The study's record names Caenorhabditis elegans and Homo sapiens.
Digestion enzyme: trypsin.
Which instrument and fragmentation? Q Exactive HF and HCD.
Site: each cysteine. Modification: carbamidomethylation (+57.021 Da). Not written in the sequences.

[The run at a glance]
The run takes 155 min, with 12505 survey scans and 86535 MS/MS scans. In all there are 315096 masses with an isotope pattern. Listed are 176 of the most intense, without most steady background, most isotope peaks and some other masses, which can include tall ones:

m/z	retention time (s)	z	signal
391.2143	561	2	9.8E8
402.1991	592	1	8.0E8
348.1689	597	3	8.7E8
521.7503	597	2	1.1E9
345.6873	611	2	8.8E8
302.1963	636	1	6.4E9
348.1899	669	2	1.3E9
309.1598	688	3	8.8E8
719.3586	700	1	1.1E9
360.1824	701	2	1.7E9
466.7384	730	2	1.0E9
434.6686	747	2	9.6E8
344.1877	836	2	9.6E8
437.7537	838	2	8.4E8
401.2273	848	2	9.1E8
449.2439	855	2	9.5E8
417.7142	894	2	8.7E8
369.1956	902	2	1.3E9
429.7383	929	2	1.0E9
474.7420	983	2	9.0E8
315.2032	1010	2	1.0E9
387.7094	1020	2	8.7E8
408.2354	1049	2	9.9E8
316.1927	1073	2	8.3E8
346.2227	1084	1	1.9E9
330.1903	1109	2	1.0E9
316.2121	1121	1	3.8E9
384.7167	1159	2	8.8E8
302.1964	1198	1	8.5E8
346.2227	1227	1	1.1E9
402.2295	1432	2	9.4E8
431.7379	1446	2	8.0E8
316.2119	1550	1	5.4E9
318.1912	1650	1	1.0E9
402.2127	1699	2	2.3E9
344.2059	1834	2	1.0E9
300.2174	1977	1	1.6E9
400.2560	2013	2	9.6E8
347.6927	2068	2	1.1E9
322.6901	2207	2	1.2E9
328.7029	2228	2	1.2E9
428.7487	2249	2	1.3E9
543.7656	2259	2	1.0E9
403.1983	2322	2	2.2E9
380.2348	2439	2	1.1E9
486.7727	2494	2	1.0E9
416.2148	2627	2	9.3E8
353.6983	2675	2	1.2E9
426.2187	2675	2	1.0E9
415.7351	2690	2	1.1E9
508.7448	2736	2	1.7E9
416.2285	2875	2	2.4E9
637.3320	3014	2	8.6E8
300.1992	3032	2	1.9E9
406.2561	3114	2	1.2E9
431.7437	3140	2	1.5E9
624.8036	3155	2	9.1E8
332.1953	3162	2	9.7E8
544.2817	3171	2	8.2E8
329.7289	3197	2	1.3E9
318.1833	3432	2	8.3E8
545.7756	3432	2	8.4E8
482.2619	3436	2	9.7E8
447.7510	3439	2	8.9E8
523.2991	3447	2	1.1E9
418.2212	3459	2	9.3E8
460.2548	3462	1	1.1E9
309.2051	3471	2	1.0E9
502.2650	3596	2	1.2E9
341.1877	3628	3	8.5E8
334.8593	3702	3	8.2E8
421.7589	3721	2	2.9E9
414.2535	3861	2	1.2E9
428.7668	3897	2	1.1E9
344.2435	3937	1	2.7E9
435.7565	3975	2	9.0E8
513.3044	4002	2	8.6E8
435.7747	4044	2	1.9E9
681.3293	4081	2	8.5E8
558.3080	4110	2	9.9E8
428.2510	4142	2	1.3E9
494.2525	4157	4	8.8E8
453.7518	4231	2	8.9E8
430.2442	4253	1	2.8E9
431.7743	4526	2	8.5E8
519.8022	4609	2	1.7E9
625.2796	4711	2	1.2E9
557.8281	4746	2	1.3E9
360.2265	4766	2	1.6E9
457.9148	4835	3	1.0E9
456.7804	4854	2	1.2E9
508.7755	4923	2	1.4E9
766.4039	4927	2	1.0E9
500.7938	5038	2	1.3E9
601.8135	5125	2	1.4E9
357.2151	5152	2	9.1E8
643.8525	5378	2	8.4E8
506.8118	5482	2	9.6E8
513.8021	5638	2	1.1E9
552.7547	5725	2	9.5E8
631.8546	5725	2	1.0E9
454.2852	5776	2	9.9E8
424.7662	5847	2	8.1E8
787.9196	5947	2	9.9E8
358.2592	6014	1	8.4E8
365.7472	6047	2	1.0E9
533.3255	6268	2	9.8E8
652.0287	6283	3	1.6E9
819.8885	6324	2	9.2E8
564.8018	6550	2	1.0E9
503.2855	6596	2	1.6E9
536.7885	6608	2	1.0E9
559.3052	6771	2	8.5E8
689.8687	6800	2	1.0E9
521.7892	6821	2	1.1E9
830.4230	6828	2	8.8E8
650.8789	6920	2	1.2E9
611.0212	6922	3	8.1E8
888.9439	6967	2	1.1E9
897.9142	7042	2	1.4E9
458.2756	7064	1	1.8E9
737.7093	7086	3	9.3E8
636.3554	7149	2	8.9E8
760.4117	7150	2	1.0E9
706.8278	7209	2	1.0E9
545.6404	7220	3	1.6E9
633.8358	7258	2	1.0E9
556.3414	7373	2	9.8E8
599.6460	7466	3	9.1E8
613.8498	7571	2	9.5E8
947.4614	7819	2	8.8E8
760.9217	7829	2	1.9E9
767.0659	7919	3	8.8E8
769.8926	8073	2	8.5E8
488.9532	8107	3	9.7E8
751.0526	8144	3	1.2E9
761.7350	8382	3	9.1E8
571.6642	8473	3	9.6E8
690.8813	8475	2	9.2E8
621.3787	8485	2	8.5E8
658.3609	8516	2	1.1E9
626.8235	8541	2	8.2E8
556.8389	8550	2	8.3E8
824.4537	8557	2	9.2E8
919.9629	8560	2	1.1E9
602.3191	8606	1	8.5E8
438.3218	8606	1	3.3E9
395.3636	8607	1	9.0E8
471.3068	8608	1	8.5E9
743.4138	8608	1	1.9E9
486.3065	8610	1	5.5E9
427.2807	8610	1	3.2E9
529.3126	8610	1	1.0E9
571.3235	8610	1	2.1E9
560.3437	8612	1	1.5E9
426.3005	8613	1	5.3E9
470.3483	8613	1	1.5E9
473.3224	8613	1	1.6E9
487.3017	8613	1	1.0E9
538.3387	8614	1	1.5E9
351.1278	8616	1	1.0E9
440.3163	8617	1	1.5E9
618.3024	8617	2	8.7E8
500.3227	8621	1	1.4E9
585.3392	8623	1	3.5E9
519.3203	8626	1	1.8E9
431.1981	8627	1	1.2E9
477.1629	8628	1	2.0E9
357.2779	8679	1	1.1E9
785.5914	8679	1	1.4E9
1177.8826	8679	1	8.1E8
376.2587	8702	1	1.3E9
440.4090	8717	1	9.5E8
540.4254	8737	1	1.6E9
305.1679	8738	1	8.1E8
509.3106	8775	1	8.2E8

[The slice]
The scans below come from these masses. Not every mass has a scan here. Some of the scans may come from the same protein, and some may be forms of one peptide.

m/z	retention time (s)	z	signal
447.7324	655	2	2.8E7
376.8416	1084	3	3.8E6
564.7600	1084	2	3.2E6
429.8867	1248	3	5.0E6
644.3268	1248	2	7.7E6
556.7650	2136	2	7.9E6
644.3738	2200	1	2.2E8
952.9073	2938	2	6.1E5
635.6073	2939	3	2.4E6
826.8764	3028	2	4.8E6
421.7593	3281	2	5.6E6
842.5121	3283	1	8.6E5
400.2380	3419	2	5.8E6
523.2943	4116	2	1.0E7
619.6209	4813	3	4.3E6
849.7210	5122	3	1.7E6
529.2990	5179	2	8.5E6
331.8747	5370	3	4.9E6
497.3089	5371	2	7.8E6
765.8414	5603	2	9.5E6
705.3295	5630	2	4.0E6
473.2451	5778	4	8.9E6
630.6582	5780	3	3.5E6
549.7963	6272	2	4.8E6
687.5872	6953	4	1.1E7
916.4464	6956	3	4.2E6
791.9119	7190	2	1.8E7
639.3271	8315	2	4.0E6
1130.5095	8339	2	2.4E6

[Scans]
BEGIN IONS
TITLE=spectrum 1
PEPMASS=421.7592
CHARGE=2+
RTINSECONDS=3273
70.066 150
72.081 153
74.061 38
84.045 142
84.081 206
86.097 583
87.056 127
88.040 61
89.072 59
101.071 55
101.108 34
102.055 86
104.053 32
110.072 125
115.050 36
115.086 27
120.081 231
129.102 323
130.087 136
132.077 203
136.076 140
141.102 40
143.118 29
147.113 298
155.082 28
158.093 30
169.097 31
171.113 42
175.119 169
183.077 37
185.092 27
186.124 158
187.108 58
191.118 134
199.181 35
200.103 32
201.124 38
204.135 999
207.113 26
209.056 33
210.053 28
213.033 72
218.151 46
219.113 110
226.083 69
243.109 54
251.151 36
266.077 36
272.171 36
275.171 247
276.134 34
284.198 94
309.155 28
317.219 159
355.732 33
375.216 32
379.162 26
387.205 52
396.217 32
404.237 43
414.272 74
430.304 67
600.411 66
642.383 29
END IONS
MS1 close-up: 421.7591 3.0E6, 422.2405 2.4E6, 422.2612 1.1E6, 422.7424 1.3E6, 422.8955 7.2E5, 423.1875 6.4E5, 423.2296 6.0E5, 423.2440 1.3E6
Suggested sequence: NQGLLIGK (confidence 99%)
From: Alanine--glyoxylate aminotransferase 2, mitochondrial (CELE_T09B4.8, O02158)
Explained peaks: 204.135 [y2+], 86.097 [immonium L/I], 129.102 [y1-H2O+], 147.113 [y1+], 84.081 [immonium K-NH3], 317.219 [y3+], 186.124 [y2-H2O+], 84.045 [immonium Q-NH3], 130.087 [y1-NH3+], 87.056 [a1+], 284.198 [internal-GLL], 226.083 [b2-NH3+], 430.304 [y4+], 600.411 [y6+], 187.108 [y2-NH3+], 101.071 [immonium Q], 243.109 [b2+], 101.108 [immonium K]

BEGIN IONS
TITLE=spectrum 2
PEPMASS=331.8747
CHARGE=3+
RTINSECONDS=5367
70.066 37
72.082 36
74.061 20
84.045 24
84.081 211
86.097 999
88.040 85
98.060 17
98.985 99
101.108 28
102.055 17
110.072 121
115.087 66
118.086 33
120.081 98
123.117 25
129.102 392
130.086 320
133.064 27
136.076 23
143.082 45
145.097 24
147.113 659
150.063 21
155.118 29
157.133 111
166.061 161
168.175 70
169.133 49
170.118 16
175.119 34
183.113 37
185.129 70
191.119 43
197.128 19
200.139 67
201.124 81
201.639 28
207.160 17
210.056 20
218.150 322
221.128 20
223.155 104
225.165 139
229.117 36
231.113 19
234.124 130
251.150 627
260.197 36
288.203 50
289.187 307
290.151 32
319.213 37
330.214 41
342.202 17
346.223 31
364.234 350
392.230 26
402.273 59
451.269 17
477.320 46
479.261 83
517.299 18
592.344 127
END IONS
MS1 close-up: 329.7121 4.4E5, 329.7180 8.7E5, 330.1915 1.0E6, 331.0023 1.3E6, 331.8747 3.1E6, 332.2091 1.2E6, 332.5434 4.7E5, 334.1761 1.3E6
Suggested sequence: IHILDLAAK (confidence 99%)
From: ATP-citrate synthase (acly-2, P90731)
Explained peaks: 86.097 [immonium L/I], 147.113 [y1+], 251.150 [b2+], 129.102 [y1-H2O+], 364.234 [b3+], 218.150 [y2+], 130.086 [y1-NH3+], 289.187 [y3+], 84.081 [immonium K-NH3], 592.344 [b5+], 110.072 [immonium H], 157.133 [internal-LA-CO], 223.155 [a2+], 88.040 [immonium D], 479.261 [internal-HILD], 201.124 [y2-NH3+], 185.129 [internal-LA], 200.139 [y2-H2O+], 115.087 [internal-AA-CO], 402.273 [y4+], 477.320 [b4+], 143.082 [internal-AA], 229.117 [internal-LD], 346.223 [b3-H2O+], 201.639 [y4++], 101.108 [immonium K], 145.097 [y3++], 74.061 [y1++], 517.299 [y5+], 342.202 [internal-ILD]

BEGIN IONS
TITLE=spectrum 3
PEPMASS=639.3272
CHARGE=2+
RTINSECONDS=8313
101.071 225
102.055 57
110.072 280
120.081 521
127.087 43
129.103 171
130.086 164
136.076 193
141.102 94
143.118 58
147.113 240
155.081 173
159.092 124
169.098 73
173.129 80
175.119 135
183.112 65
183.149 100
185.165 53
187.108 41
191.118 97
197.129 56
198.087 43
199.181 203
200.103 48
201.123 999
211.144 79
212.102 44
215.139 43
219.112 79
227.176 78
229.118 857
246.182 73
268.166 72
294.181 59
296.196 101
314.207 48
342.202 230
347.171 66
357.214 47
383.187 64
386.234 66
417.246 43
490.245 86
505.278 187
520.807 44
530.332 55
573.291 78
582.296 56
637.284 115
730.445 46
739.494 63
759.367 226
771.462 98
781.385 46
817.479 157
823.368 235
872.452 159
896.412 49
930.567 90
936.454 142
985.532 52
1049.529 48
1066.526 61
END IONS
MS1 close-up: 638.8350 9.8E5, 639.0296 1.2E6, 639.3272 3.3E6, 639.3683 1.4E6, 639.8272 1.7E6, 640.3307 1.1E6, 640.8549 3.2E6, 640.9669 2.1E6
Suggested sequence: DLLLWM[Oxidation]DEVK (confidence 99%)
From: Spectrin beta chain (unc-70, E0AHA7)
Explained peaks: 201.123 [a2+], 229.118 [b2+], 147.113 [y1+], 823.368 [y6+], 342.202 [b3+], 759.367 [y6-CH4SO+], 199.181 [internal-LL-CO], 129.103 [y1-H2O+], 130.086 [y1-NH3+], 872.452 [y7-CH4SO+], 936.454 [y7+], 159.092 [immonium W], 637.284 [y5+], 490.245 [y4+], 573.291 [y9-NH3++], 227.176 [internal-LL], 246.182 [y2+], 102.055 [immonium E], 985.532 [y8-CH4SO+], 314.207 [a3+], 1049.529 [y8+], 357.214 [y3-H2O+]

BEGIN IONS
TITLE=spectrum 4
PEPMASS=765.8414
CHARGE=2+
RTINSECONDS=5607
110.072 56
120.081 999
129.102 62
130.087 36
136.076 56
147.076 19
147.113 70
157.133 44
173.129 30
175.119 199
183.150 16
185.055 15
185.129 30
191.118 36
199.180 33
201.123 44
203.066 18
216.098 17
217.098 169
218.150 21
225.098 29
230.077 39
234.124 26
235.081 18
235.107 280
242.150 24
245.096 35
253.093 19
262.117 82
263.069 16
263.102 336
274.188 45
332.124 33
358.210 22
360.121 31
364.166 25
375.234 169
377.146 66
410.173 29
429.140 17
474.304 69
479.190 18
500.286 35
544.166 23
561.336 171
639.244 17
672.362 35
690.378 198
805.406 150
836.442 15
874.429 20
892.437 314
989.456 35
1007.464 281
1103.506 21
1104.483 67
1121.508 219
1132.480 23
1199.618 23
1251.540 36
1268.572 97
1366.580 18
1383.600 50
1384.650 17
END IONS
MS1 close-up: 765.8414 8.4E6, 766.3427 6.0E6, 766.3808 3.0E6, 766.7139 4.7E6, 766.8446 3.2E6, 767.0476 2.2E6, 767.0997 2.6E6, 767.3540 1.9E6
Suggested sequence: FDFNDSDESVTVR (confidence 99%)
From: SUPpressor (sup-36, Q94207)
Explained peaks: 120.081 [immonium F], 263.102 [b2+], 892.437 [y8+], 1007.464 [y9+], 235.107 [a2+], 1121.508 [y10+], 175.119 [y1+], 690.378 [y6+], 561.336 [y5+], 375.234 [y3+], 805.406 [y7+], 1268.572 [y11+], 262.117 [internal-FN], 474.304 [y4+], 1104.483 [y10-NH3+], 377.146 [internal-DFN], 1383.600 [y12+], 274.188 [y2+], 201.123 [internal-VT], 230.077 [internal-ND], 1251.540 [y11-NH3+], 672.362 [y6-H2O+], 989.456 [y9-H2O+], 173.129 [internal-VT-CO], 410.173 [b3+], 234.124 [internal-FN-CO], 358.210 [y3-NH3+], 1103.506 [y10-H2O+], 874.429 [y8-H2O+], 1366.580 [y12-NH3+], 203.066 [internal-DS], 639.244 [b5+], 185.055 [internal-DS-H2O]

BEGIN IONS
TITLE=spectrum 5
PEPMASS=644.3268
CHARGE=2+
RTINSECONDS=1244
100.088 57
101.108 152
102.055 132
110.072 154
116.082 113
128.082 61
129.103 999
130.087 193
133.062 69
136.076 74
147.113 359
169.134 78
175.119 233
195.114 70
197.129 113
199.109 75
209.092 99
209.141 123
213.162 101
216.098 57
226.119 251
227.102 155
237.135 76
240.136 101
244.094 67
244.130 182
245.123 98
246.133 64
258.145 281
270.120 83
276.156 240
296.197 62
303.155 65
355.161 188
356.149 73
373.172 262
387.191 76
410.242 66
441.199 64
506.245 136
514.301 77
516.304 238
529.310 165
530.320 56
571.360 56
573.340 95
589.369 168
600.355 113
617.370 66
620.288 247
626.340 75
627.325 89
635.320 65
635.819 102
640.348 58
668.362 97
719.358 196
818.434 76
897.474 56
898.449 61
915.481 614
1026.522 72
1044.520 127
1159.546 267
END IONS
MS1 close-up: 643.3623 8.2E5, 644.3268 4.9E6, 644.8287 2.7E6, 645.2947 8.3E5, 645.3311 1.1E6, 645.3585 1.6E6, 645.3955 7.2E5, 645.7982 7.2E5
Suggested sequence: KDEPVVNTEEK (confidence 99%)
From: AT hook Transcription Factor family (attf-2, O17406)
Explained peaks: 129.103 [y1-H2O+], 915.481 [y8+], 147.113 [y1+], 258.145 [y2-H2O+], 1159.546 [y10+], 373.172 [b3+], 226.119 [b2-H2O+], 620.288 [y5+], 276.156 [y2+], 719.358 [y6+], 130.087 [y1-NH3+], 355.161 [b3-H2O+], 244.130 [b2+], 227.102 [b2-NH3+], 101.108 [a1+], 506.245 [y4+], 102.055 [immonium E], 1044.520 [y9+], 197.129 [internal-PV], 635.819 [precursor-NH3++], 668.362 [b6+], 169.134 [internal-PV-CO], 387.191 [y3-H2O+], 818.434 [y7+], 356.149 [b3-NH3+], 410.242 [internal-PVVN], 635.320 [precursor-H2O++], 441.199 [internal-DEPV], 296.197 [internal-PVV], 898.449 [y8-NH3+], 216.098 [internal-NT], 897.474 [y8-H2O+]

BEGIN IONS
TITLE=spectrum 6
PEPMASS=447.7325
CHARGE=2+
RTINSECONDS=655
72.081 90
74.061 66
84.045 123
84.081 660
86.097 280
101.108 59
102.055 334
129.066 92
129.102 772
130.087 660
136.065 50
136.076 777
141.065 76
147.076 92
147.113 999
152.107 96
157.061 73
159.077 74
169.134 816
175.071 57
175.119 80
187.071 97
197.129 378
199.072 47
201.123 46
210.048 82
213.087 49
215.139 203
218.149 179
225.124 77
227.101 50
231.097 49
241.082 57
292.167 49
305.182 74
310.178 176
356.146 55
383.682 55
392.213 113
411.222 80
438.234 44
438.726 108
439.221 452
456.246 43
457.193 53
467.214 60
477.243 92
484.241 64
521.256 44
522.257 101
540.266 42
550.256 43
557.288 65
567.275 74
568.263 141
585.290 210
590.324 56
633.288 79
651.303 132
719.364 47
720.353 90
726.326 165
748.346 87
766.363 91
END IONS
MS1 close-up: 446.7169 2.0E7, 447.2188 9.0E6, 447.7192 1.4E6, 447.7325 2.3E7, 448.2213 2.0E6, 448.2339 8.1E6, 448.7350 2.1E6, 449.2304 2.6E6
Suggested sequence: TVPGTEYK (confidence 50%); else VINEEYK (confidence 40%)
More than one sequence is compatible with the scan.
From: Large ribosomal subunit protein mL46 (mrpl-46, C0VXV6), if the peptide is right
Explained peaks (first sequence): 147.113 [y1+], 136.076 [immonium Y], 129.102 [y1-H2O+], 84.081 [immonium K-NH3], 130.087 [y1-NH3+], 439.221 [y3+], 102.055 [immonium E], 585.290 [b6+], 310.178 [y2+], 84.045 [immonium E-H2O], 438.726 [precursor-H2O++], 522.257 [y4-H2O+], 72.081 [immonium V], 720.353 [a7+], 748.346 [b7+], 567.275 [b6-H2O+], 74.061 [a1+], 101.108 [immonium K], 292.167 [y2-H2O+], 201.123 [b2+], 438.234 [b5-H2O+], 456.246 [b5+], 540.266 [y4+]

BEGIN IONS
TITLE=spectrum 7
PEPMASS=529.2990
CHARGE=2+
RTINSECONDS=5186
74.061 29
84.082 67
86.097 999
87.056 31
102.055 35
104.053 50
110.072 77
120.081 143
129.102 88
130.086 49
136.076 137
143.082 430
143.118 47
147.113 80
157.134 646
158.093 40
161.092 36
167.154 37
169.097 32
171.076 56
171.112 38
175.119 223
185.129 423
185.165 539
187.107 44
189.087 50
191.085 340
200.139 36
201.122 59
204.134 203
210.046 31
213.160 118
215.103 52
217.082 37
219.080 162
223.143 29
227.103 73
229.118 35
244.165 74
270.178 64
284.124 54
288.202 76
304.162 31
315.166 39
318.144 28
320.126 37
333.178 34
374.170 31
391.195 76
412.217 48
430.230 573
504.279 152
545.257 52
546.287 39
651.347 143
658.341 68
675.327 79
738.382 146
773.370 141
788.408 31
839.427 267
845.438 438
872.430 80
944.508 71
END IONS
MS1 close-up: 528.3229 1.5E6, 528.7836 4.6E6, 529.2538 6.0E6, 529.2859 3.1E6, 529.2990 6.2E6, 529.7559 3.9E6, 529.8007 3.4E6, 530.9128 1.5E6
Suggested sequence: IVGLEEEIR (confidence 99%)
From: Golgin-84 (golg-5, P90970)
Explained peaks: 86.097 [immonium L/I], 185.165 [a2+], 845.438 [y7+], 175.119 [y1+], 213.160 [b2+], 675.327 [y5+], 288.202 [y2+], 944.508 [y8+], 270.178 [b3+], 158.093 [y1-NH3+], 546.287 [y4+], 102.055 [immonium E], 788.408 [y6+]
Likely also present: SMTSFLSER, 2+, precursor 529.25. Ions: 219.080 [b2+], 304.162 [y2+], 320.126 [b3+], 391.195 [y3+], 504.279 [y4+], 651.347 [y5+], 738.382 [y6+], 839.427 [y7+]

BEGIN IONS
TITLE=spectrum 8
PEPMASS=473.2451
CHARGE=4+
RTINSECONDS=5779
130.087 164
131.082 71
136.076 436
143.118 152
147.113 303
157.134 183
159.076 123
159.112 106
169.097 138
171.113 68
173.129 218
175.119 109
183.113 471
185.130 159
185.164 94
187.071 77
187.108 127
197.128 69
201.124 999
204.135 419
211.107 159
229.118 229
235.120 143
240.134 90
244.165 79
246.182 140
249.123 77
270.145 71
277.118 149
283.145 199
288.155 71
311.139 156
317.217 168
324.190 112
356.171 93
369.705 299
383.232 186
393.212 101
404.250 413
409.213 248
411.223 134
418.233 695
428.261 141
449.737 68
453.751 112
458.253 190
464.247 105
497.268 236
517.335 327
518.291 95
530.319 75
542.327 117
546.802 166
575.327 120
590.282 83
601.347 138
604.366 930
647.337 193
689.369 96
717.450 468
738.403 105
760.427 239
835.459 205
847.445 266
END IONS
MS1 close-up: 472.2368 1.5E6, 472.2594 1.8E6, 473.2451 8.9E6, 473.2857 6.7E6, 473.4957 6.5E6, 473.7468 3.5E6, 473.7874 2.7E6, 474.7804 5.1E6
Suggested sequence: YFESTGIVSAPHAFHVK (confidence 99%)
From: ATP-citrate synthase (acly-2, P90731)
Explained peaks: 418.233 [y7++], 136.076 [immonium Y], 147.113 [y1+], 369.705 [y6++], 497.268 [y9++], 835.459 [y7+], 283.145 [a2+], 546.802 [y10++], 130.087 [y1-NH3+], 311.139 [b2+], 246.182 [y2+], 601.347 [y5+], 453.751 [y8++], 738.403 [y6+], 356.171 [internal-HAF], 590.282 [internal-PHAFH]
Likely also present: EVLSLSIGK, 2+, precursor 473.29. Ions: 204.135 [y2+], 229.118 [b2+], 317.217 [y3+], 404.250 [y4+], 517.335 [y5+], 604.366 [y6+], 717.450 [y7+]

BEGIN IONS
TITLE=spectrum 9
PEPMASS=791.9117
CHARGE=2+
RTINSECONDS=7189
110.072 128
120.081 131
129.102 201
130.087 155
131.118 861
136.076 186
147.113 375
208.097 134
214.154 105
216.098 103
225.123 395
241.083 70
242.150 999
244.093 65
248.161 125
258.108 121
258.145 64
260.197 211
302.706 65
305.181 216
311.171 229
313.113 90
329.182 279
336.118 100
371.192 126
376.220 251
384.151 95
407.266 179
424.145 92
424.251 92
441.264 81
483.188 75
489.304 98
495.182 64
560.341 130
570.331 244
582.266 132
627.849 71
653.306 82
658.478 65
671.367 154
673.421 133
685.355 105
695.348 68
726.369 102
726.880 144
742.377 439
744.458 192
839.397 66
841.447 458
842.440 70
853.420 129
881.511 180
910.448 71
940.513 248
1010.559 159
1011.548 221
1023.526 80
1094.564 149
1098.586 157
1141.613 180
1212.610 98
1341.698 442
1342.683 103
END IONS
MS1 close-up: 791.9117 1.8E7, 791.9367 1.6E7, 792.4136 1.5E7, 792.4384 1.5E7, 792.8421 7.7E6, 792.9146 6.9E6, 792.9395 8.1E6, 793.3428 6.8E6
Suggested sequence: LQENSAVVGDYFLK (confidence 99%)
From: Alanine--glyoxylate aminotransferase 2, mitochondrial (CELE_T09B4.8, O02158)
Explained peaks: 242.150 [b2+], 841.447 [b8+], 742.377 [b7+], 225.123 [b2-NH3+], 147.113 [y1+], 940.513 [y8+], 570.331 [y4+], 1011.548 [y9+], 260.197 [y2+], 129.102 [y1-H2O+], 136.076 [immonium Y], 407.266 [y3+], 1098.586 [y10+], 130.087 [y1-NH3+], 120.081 [immonium F], 371.192 [b3+], 258.108 [internal-QE], 214.154 [a2+], 685.355 [y5+], 216.098 [internal-EN-CO], 726.369 [y13-H2O++], 336.118 [internal-GDY], 1212.610 [y11+], 483.188 [internal-GDYF], 244.093 [internal-EN], 258.145 [internal-SAV]
Likely also present: IQSLMEHALAIAGTK, 2+, precursor 791.94. Ions: 248.161 [y2+], 305.181 [y3+], 329.182 [b3+], 376.220 [y4+], 489.304 [y5+], 560.341 [y6+], 673.421 [y7+], 744.458 [y8+], 910.448 [b8+], 1010.559 [y10+], 1023.526 [b9+], 1094.564 [b10+]

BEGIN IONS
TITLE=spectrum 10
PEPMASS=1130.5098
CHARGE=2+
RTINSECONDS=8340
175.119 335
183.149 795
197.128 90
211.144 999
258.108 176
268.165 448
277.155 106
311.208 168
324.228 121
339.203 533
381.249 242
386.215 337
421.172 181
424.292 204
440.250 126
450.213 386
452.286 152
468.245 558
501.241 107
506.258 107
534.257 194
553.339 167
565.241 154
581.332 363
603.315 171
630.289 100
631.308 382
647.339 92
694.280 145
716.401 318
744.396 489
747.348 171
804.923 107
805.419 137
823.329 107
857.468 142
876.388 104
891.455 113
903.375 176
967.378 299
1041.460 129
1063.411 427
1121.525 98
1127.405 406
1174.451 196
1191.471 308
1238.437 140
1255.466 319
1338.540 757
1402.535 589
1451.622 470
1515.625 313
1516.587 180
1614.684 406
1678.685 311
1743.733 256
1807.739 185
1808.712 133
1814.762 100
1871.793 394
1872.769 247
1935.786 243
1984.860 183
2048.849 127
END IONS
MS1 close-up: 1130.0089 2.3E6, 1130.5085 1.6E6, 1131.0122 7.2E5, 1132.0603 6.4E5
Suggested sequence: LPIGAEYLFQCGSEEDM[Oxidation]QR as its M+1 isotope (confidence 99%)
From: Spectrin beta chain (unc-70, E0AHA7)
Explained peaks: 211.144 [b2+], 183.149 [a2+], 1338.540 [y11-CH4SO+], 1402.535 [y11+], 468.245 [internal-PIGAE], 339.203 [internal-PIGA], 744.396 [b7+], 1451.622 [y12-CH4SO+], 268.165 [internal-PIG], 1063.411 [y9-CH4SO+], 1127.405 [y9+], 1614.684 [y13-CH4SO+], 1871.793 [y16-CH4SO+], 450.213 [y3+], 631.308 [internal-PIGAEY], 581.332 [b6+], 386.215 [y3-CH4SO+], 175.119 [y1+], 1255.466 [y10+], 716.401 [a7+], 1515.625 [y12+], 1678.685 [y13+], 1191.471 [y10-CH4SO+], 967.378 [y8+], 1743.733 [y14-CH4SO+], 1935.786 [y16+], 381.249 [b4+], 424.292 [a5+], 1807.739 [y14+], 1984.860 [y17-CH4SO+], 421.172 [internal-GAEY], 258.108 [internal-GAE], 903.375 [y8-CH4SO+], 565.241 [y4+], 452.286 [b5+], 694.280 [y5+], 1238.437 [y10-NH3+], 324.228 [b3+], 501.241 [y4-CH4SO+], 823.329 [y6+], 277.155 [internal-YL], 630.289 [y5-CH4SO+], 1814.762 [y15-CH4SO+]

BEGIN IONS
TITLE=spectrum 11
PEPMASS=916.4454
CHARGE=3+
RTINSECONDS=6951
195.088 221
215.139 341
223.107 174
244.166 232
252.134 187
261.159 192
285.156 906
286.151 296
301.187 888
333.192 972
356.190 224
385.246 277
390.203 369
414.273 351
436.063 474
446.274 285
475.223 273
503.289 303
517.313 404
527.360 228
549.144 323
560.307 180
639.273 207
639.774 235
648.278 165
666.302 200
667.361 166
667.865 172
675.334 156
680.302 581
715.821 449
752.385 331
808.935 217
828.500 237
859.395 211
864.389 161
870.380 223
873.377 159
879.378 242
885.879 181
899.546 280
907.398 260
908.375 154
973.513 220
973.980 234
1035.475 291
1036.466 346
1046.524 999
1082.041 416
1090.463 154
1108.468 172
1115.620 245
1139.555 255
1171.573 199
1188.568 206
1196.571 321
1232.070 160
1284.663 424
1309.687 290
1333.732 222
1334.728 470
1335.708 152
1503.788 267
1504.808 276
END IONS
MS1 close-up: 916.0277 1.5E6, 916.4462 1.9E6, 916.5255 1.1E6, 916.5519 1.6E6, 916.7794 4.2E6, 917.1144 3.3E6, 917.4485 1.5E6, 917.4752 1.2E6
Suggested sequence: VANANDGCDTLIGHGHTDAPTIALWK (confidence 99%)
From: Spectrin beta chain (unc-70, E0AHA7)
Explained peaks: 333.192 [y2+], 285.156 [b3+], 1082.041 [y20++], 517.313 [y4+], 752.385 [y14++], 1196.571 [y22++], 1309.687 [y12+], 446.274 [y3+], 899.546 [y8+], 385.246 [internal-TLIG], 1503.788 [y14+], 1139.555 [y21++], 1115.620 [y10+], 828.500 [y7+], 356.190 [b4+], 973.513 [y18++], 808.935 [y15++], 1232.070 [y23++]

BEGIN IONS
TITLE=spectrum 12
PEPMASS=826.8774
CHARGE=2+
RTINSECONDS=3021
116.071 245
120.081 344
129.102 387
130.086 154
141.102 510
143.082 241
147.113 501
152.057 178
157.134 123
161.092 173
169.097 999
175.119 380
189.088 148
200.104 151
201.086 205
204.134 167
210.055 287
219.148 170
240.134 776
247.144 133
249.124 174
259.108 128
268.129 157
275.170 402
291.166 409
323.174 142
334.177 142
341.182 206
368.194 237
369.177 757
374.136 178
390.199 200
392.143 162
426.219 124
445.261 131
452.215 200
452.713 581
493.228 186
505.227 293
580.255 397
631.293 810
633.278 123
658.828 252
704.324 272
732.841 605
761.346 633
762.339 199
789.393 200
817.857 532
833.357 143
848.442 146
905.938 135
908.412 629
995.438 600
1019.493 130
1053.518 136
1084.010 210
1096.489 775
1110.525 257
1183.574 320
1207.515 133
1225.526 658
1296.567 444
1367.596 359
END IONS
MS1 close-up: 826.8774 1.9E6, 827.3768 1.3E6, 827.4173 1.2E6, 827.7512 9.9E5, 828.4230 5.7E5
Suggested sequence: STPAAETSFGAQDDGAK (confidence 99%)
From: Spectrin beta chain (unc-70, E0AHA7)
Explained peaks: 169.097 [internal-PA], 240.134 [internal-PAA], 1096.489 [y11+], 369.177 [internal-PAAE], 1225.526 [y12+], 761.346 [y8+], 908.412 [y9+], 732.841 [y15++], 995.438 [y10+], 817.857 [precursor-H2O++], 141.102 [internal-PA-CO], 147.113 [y1+], 1296.567 [y13+], 275.170 [y3+], 129.102 [y1-H2O+], 1367.596 [y14+], 120.081 [immonium F], 505.227 [y5+], 704.324 [y7+], 143.082 [internal-AA], 341.182 [internal-TPAA], 201.086 [internal-AE], 390.199 [y4+], 161.092 [a2+], 268.129 [b3-H2O+], 130.086 [y1-NH3+], 200.104 [internal-AQ], 189.088 [b2+], 1207.515 [y12-H2O+], 633.278 [y6+]

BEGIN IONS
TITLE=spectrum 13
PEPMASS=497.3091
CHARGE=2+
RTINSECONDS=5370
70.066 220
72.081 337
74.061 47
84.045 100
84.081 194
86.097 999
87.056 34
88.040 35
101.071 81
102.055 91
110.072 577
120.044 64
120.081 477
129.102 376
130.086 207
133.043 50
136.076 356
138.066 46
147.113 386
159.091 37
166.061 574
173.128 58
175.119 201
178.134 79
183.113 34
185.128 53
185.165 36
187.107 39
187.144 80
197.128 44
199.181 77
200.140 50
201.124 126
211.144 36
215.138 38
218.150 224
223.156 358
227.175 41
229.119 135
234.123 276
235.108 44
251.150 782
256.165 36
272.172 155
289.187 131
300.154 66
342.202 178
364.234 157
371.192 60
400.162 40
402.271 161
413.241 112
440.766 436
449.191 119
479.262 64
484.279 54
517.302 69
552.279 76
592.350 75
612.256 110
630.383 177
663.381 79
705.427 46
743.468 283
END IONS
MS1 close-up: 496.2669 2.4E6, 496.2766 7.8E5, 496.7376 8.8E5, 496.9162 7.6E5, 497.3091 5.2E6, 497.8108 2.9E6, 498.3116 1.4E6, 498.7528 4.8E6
The same neutral mass as scan 2, at another charge and at about the same time. The peaks in common include that scan's b2+, b3+, b5+, y1+, y2+, y3+, y4+ and y5+.
Suggested sequence: IHILDLAAK (confidence 99%)
From: ATP-citrate synthase (acly-2, P90731)
Explained peaks: 86.097 [immonium L/I], 251.150 [b2+], 110.072 [immonium H], 440.766 [y8++], 147.113 [y1+], 129.102 [y1-H2O+], 223.156 [a2+], 743.468 [y7+], 218.150 [y2+], 130.086 [y1-NH3+], 84.081 [immonium K-NH3], 342.202 [internal-ILD], 630.383 [y6+], 402.271 [y4+], 364.234 [b3+], 229.119 [internal-LD], 289.187 [y3+], 201.124 [y2-NH3+], 413.241 [internal-LDLA], 199.181 [internal-IL-CO], 592.350 [b5+], 517.302 [y5+], 300.154 [internal-DLA], 479.262 [internal-HILD], 371.192 [internal-DLAA], 185.128 [internal-LA], 200.140 [y2-H2O+], 705.427 [b6+], 227.175 [internal-IL], 256.165 [internal-LAA], 88.040 [immonium D]

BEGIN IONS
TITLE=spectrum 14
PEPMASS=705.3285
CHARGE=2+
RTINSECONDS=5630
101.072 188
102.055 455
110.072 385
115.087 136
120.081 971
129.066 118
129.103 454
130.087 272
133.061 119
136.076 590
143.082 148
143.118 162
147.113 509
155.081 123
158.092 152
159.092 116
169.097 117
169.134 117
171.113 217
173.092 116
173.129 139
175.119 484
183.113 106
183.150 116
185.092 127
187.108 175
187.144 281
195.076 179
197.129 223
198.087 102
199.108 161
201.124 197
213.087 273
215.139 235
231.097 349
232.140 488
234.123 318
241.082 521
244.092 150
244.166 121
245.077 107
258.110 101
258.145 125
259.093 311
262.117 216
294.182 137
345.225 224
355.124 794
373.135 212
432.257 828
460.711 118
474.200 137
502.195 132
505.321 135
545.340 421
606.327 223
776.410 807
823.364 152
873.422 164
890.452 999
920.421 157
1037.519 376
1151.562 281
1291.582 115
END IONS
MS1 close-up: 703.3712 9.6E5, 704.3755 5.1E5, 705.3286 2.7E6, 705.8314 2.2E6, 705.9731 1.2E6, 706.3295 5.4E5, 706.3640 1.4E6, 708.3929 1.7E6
Suggested sequence: EENFNACISLGR (confidence 99%)
From: Spectrin beta chain (unc-70, E0AHA7)
Explained peaks: 890.452 [y8+], 120.081 [immonium F], 432.257 [y4+], 776.410 [y7+], 355.124 [b3-H2O+], 241.082 [b2-H2O+], 232.140 [y2+], 175.119 [y1+], 102.055 [a1+], 545.340 [y5+], 1037.519 [y9+], 231.097 [a2+], 234.123 [internal-NF-CO], 259.093 [b2+], 1151.562 [y10+], 345.225 [y3+], 171.113 [internal-LG], 262.117 [internal-NF], 373.135 [b3+], 201.124 [internal-IS], 873.422 [y8-NH3+], 143.118 [internal-LG-CO], 158.092 [y1-NH3+], 244.092 [internal-EN], 173.129 [internal-IS-CO], 502.195 [b4-H2O+], 258.145 [internal-SLG], 183.113 [internal-IS-H2O]

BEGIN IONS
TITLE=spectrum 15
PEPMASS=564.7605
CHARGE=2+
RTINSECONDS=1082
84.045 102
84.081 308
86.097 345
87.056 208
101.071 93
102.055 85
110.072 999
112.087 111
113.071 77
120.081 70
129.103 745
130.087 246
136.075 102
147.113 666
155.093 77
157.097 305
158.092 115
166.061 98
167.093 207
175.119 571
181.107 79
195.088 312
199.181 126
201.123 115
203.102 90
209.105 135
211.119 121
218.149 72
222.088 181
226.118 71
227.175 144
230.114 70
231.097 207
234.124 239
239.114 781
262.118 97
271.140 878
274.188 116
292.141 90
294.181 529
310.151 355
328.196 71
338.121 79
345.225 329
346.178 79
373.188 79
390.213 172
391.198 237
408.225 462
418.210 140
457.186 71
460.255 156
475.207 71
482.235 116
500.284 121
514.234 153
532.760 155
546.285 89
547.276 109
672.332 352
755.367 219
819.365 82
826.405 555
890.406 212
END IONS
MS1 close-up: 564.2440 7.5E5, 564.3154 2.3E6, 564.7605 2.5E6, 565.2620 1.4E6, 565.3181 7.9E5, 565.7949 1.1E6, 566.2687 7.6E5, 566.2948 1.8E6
Suggested sequence: THAM[Oxidation]PDDLGR (confidence 99%)
From: Spectrin beta chain (unc-70, E0AHA7)
Explained peaks: 110.072 [immonium H], 239.114 [b2+], 175.119 [y1+], 826.405 [y8-CH4SO+], 310.151 [b3+], 672.332 [y6+], 86.097 [immonium L/I], 345.225 [y3+], 755.367 [y7-CH4SO+], 890.406 [y8+], 460.255 [y4+], 532.760 [precursor-CH4SO++], 514.234 [y9++], 211.119 [a2+], 482.235 [y9-CH4SO++], 158.092 [y1-NH3+], 112.087 [immonium R-NH3], 292.141 [b3-H2O+], 819.365 [y7+], 328.196 [y3-NH3+], 457.186 [b4+]

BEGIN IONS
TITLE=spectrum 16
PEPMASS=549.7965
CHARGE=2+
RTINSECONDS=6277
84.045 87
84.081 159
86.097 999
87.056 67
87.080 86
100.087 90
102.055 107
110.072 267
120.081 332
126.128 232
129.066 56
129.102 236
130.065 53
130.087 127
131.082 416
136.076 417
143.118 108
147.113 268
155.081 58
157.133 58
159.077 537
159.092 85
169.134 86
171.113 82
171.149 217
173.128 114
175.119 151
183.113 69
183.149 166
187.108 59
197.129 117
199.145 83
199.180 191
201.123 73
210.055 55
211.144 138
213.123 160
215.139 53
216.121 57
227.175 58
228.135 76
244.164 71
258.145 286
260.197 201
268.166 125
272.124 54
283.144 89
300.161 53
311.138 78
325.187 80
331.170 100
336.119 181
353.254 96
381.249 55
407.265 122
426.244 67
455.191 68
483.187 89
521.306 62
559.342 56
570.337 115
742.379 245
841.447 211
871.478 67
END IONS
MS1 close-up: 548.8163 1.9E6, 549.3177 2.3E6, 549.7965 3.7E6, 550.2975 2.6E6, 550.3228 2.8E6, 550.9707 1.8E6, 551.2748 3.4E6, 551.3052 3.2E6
Compared with scan 9, this peptide measures about 484.23 Da lighter. Shared peaks include scan 9's y1+, y2+ and y3+. Moved by the same mass: that scan's b7+ to 258.145 (b3+ here).
Suggested sequence: SAVVGDYFLK (confidence 99%)
From: Alanine--glyoxylate aminotransferase 2, mitochondrial (CELE_T09B4.8, O02158)
Explained peaks: 86.097 [immonium L/I], 159.077 [b2+], 136.076 [immonium Y], 131.082 [a2+], 120.081 [immonium F], 258.145 [b3+], 147.113 [y1+], 742.379 [y6+], 129.102 [y1-H2O+], 171.149 [internal-VV-CO], 841.447 [y7+], 260.197 [y2+], 336.119 [internal-GDY], 84.081 [immonium K-NH3], 130.087 [y1-NH3+], 407.265 [y3+], 143.118 [internal-AV-CO], 483.187 [internal-GDYF], 283.144 [internal-YF-CO], 199.145 [internal-VV], 171.113 [internal-AV], 311.138 [internal-YF], 272.124 [internal-VGD]

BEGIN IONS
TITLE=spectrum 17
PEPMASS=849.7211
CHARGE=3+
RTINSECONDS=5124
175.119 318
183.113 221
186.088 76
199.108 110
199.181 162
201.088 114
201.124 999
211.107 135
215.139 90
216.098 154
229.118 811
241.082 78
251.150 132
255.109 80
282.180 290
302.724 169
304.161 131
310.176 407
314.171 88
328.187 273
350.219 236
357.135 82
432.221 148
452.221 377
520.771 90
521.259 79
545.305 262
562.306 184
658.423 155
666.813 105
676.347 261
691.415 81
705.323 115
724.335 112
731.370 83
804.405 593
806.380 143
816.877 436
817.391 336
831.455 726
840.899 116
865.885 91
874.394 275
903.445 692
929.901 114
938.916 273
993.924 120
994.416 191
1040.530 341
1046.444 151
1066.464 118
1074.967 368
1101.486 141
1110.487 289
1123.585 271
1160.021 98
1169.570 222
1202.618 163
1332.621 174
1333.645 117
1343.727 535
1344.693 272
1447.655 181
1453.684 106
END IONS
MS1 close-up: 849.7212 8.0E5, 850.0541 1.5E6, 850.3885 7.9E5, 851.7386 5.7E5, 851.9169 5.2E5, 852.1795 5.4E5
Suggested sequence: EVVAGSQEN[Deamidated]GQDYEHVQMLQER (confidence 99%)
From: Spectrin beta chain (unc-70, E0AHA7)
Explained peaks: 201.124 [a2+], 229.118 [b2+], 804.405 [y6+], 816.877 [y13++], 310.176 [b3-H2O+], 1074.967 [y18++], 1040.530 [y8+], 175.119 [y1+], 1110.487 [y19++], 874.394 [y14++], 938.916 [y15++], 328.187 [b3+], 545.305 [y4+], 676.347 [y5+], 1169.570 [y9+], 994.416 [y16-NH3++], 1447.655 [y11+], 1332.621 [y10+], 216.098 [internal-SQ], 1046.444 [y17++], 432.221 [y3+], 1101.486 [y19-H2O++], 211.107 [b2-H2O+], 304.161 [y2+], 993.924 [y16-H2O++], 1066.464 [y18-NH3++], 929.901 [y15-H2O++], 724.335 [y11++], 666.813 [y10++], 1160.021 [y20++], 865.885 [y14-NH3++], 520.771 [y8++], 186.088 [internal-GQ]

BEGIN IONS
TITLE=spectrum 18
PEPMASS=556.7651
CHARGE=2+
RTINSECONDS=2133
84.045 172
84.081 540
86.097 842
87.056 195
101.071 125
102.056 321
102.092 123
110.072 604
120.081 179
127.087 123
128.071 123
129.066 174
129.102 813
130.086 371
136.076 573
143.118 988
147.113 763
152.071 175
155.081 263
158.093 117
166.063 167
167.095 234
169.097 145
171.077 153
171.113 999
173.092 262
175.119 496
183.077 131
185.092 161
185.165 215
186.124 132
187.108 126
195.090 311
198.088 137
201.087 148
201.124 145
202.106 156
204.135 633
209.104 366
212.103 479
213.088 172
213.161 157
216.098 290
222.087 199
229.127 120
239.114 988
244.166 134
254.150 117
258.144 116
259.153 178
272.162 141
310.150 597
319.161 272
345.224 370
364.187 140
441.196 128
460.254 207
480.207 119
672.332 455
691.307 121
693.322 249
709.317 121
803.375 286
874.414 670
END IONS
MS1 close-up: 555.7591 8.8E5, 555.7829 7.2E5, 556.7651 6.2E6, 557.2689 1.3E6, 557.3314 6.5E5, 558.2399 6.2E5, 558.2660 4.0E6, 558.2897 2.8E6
Relative to scan 15, this peptide measures about 15.99 Da lighter. Recurring here: scan 15's b2+, b3+, y1+, y3+, y4+ and y6+. Moved by the same mass: scan 15's b4+ to 441.196, y7+ to 803.375, y8+ to 874.414.
Suggested sequence: THAMPDDLGR (confidence 99%)
From: Spectrin beta chain (unc-70, E0AHA7)
Explained peaks: 239.114 [b2+], 86.097 [immonium L/I], 874.414 [y8+], 110.072 [immonium H], 310.150 [b3+], 175.119 [y1+], 672.332 [y6+], 345.224 [y3+], 803.375 [y7+], 460.254 [y4+], 441.196 [b4+], 158.093 [y1-NH3+]

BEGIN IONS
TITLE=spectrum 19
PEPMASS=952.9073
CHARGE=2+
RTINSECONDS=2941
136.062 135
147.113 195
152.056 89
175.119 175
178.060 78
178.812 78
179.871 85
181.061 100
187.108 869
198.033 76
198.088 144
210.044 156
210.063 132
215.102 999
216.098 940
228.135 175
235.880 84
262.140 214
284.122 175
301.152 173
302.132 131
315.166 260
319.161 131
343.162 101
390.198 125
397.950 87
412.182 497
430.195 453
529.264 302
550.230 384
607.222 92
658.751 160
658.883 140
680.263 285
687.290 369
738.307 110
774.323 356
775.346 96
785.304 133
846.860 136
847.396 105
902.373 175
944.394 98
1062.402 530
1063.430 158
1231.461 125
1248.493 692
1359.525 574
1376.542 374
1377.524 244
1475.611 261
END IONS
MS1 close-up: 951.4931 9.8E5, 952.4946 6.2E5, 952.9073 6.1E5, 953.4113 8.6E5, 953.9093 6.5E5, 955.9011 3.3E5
Suggested sequence: DVSQVQWCQSHCQDK (confidence 99%)
From: ZP domain-containing protein (CELE_F52E1.14, Q2PJ97)
Explained peaks: 215.102 [b2+], 216.098 [internal-SQ], 187.108 [a2+], 1248.493 [y9+], 1359.525 [y10-NH3+], 1062.402 [y8+], 412.182 [b4-H2O+], 430.195 [b4+], 550.230 [y4+], 1376.542 [y10+], 687.290 [y5+], 774.323 [y6+], 529.264 [b5+], 680.263 [y10-NH3++], 1475.611 [y11+], 315.166 [internal-VSQ], 262.140 [y2+], 147.113 [y1+], 228.135 [internal-QV], 284.122 [b3-H2O+], 902.373 [y7+], 198.088 [internal-SQ-H2O], 302.132 [b3+], 1231.461 [y9-NH3+], 390.198 [y3+], 738.307 [y11++], 944.394 [precursor-NH3++]

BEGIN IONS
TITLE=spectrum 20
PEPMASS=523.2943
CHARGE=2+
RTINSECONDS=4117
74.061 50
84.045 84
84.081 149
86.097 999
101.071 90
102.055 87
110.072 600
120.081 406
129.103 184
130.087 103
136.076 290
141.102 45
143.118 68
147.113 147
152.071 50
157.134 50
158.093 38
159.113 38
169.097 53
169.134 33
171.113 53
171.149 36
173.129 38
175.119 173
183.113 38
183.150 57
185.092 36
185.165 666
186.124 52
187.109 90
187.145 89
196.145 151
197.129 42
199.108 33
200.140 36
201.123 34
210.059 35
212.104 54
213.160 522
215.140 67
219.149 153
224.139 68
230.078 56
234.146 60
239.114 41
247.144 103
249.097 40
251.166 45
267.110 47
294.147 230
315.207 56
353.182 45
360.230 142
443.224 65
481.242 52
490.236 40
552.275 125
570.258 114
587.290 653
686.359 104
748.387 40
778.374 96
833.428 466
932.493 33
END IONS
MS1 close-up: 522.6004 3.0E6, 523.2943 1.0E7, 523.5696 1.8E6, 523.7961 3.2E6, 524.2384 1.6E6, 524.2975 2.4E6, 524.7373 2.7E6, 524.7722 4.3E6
Suggested sequence: IVFVPNNSR (confidence 99%)
From: Uncharacterized protein B0495.9 (B0495.9, Q09218)
Explained peaks: 86.097 [immonium L/I], 185.165 [a2+], 587.290 [y5+], 213.160 [b2+], 833.428 [y7+], 120.081 [immonium F], 294.147 [y5++], 175.119 [y1+], 219.149 [internal-VF-CO], 360.230 [b3+], 570.258 [y5-NH3+], 686.359 [y6+], 247.144 [internal-VF], 212.104 [internal-PN], 197.129 [internal-VP], 490.236 [y4+], 158.093 [y1-NH3+], 932.493 [y8+], 169.134 [internal-VP-CO]

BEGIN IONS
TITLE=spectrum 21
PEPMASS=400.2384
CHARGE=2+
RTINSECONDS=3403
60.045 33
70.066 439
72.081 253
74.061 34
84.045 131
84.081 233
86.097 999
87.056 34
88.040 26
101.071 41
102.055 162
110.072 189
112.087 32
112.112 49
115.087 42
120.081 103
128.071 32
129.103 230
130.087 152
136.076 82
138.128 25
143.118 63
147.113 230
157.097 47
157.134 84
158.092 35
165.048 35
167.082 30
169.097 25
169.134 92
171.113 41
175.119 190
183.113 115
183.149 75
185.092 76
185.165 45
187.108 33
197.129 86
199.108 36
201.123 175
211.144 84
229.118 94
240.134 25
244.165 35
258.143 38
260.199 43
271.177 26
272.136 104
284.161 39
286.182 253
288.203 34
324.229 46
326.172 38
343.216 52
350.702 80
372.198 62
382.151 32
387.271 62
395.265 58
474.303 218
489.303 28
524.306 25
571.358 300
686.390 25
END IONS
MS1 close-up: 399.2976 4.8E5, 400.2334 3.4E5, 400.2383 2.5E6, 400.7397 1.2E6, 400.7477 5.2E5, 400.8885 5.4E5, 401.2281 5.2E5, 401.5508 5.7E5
Suggested sequence: IDPSVIR (confidence 85%); else IDPSVLR (confidence 5%)
Leucine and isoleucine cannot be told apart here.
From: Uncharacterized protein B0495.9 (B0495.9, Q09218) (or a close relative)
Explained peaks (first sequence): 86.097 [immonium L/I], 70.066 [immonium P], 571.358 [y5+], 286.182 [y5++], 72.081 [immonium V], 474.303 [y4+], 175.119 [y1+], 201.123 [a2+], 229.118 [b2+], 185.092 [internal-PS], 387.271 [y3+], 157.097 [internal-PS-CO], 284.161 [internal-PSV], 326.172 [b3+], 158.092 [y1-NH3+], 288.203 [y2+], 187.108 [internal-SV], 60.045 [immonium S], 112.087 [immonium R-NH3], 167.082 [internal-PS-H2O], 271.177 [y2-NH3+], 88.040 [immonium D], 169.097 [internal-SV-H2O], 686.390 [y6+]

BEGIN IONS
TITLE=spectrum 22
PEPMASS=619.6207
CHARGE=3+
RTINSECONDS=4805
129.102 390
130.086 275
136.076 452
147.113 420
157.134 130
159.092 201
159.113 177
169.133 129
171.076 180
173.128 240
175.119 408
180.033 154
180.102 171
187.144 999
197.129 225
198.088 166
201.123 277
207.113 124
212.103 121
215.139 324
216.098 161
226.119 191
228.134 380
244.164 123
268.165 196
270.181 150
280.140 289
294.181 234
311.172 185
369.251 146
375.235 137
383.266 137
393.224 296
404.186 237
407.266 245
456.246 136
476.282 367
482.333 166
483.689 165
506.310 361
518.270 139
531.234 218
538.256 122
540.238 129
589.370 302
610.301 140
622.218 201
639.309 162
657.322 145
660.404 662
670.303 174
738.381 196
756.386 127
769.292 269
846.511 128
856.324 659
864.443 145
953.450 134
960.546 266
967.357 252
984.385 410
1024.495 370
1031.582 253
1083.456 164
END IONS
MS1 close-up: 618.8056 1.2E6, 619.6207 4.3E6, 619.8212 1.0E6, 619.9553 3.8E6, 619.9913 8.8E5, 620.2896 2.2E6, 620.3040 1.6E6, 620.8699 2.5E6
Suggested sequence: none found

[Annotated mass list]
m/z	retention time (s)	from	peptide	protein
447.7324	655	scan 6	TVPGTEYK (uncertain)	mrpl-46, if the peptide is right
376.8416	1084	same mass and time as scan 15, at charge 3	THAM[Oxidation]PDDLGR	unc-70
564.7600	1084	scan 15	THAM[Oxidation]PDDLGR	unc-70
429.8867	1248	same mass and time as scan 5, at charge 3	KDEPVVNTEEK	attf-2
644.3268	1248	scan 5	KDEPVVNTEEK	attf-2
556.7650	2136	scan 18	THAMPDDLGR	unc-70
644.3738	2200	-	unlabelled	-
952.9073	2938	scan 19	DVSQVQWCQSHCQDK	ZP domain-containing protein (Q2PJ97)
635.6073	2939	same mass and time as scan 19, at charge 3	DVSQVQWCQSHCQDK	ZP domain-containing protein (Q2PJ97)
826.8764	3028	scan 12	STPAAETSFGAQDDGAK	unc-70
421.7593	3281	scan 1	NQGLLIGK	Alanine--glyoxylate aminotransferase 2, mitochondrial (O02158)
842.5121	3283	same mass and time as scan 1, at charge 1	NQGLLIGK	Alanine--glyoxylate aminotransferase 2, mitochondrial (O02158)
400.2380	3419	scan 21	IDPSVIR	B0495.9 (or a close relative)
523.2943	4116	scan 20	IVFVPNNSR	B0495.9
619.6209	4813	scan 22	unlabelled	-
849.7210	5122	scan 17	EVVAGSQEN[Deamidated]GQDYEHVQMLQER	unc-70
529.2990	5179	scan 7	IVGLEEEIR	golg-5
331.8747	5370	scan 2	IHILDLAAK	acly-2
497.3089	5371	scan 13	IHILDLAAK	acly-2
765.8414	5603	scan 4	FDFNDSDESVTVR	sup-36
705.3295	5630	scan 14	EENFNACISLGR	unc-70
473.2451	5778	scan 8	YFESTGIVSAPHAFHVK	acly-2
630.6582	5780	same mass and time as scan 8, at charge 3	YFESTGIVSAPHAFHVK	acly-2
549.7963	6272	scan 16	SAVVGDYFLK	Alanine--glyoxylate aminotransferase 2, mitochondrial (O02158)
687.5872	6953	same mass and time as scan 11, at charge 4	VANANDGCDTLIGHGHTDAPTIALWK	unc-70
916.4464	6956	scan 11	VANANDGCDTLIGHGHTDAPTIALWK	unc-70
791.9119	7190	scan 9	LQENSAVVGDYFLK	Alanine--glyoxylate aminotransferase 2, mitochondrial (O02158)
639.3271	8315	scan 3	DLLLWM[Oxidation]DEVK	unc-70
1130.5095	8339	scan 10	LPIGAEYLFQCGSEEDM[Oxidation]QR as its M+1 isotope	unc-70

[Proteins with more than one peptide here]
- Scans 1, 9 and 16: 3 peptides of Alanine--glyoxylate aminotransferase 2, mitochondrial (CELE_T09B4.8, O02158). These scans cover residues 342-355 and 401-408 of its 444 residues.
- Scans 2, 8 and 13: 2 peptides of ATP-citrate synthase (acly-2, P90731). These scans cover residues 18-34 and 213-221 of its 1099 residues.
- Scans 3, 10, 11, 12, 14, 15, 17 and 18: 7 peptides of Spectrin beta chain (unc-70, E0AHA7). These scans cover residues 1777-1798, 1814-1839, 1884-1893, 1981-1990, 2023-2034, 2168-2184 and 2266-2284 of its 2326 residues.
- Scans 20 and 21: 2 peptides of Uncharacterized protein B0495.9 (B0495.9, Q09218). These scans cover residues 91-97 and 160-168 of its 267 residues. 1 of the peptides could also come from a close relative.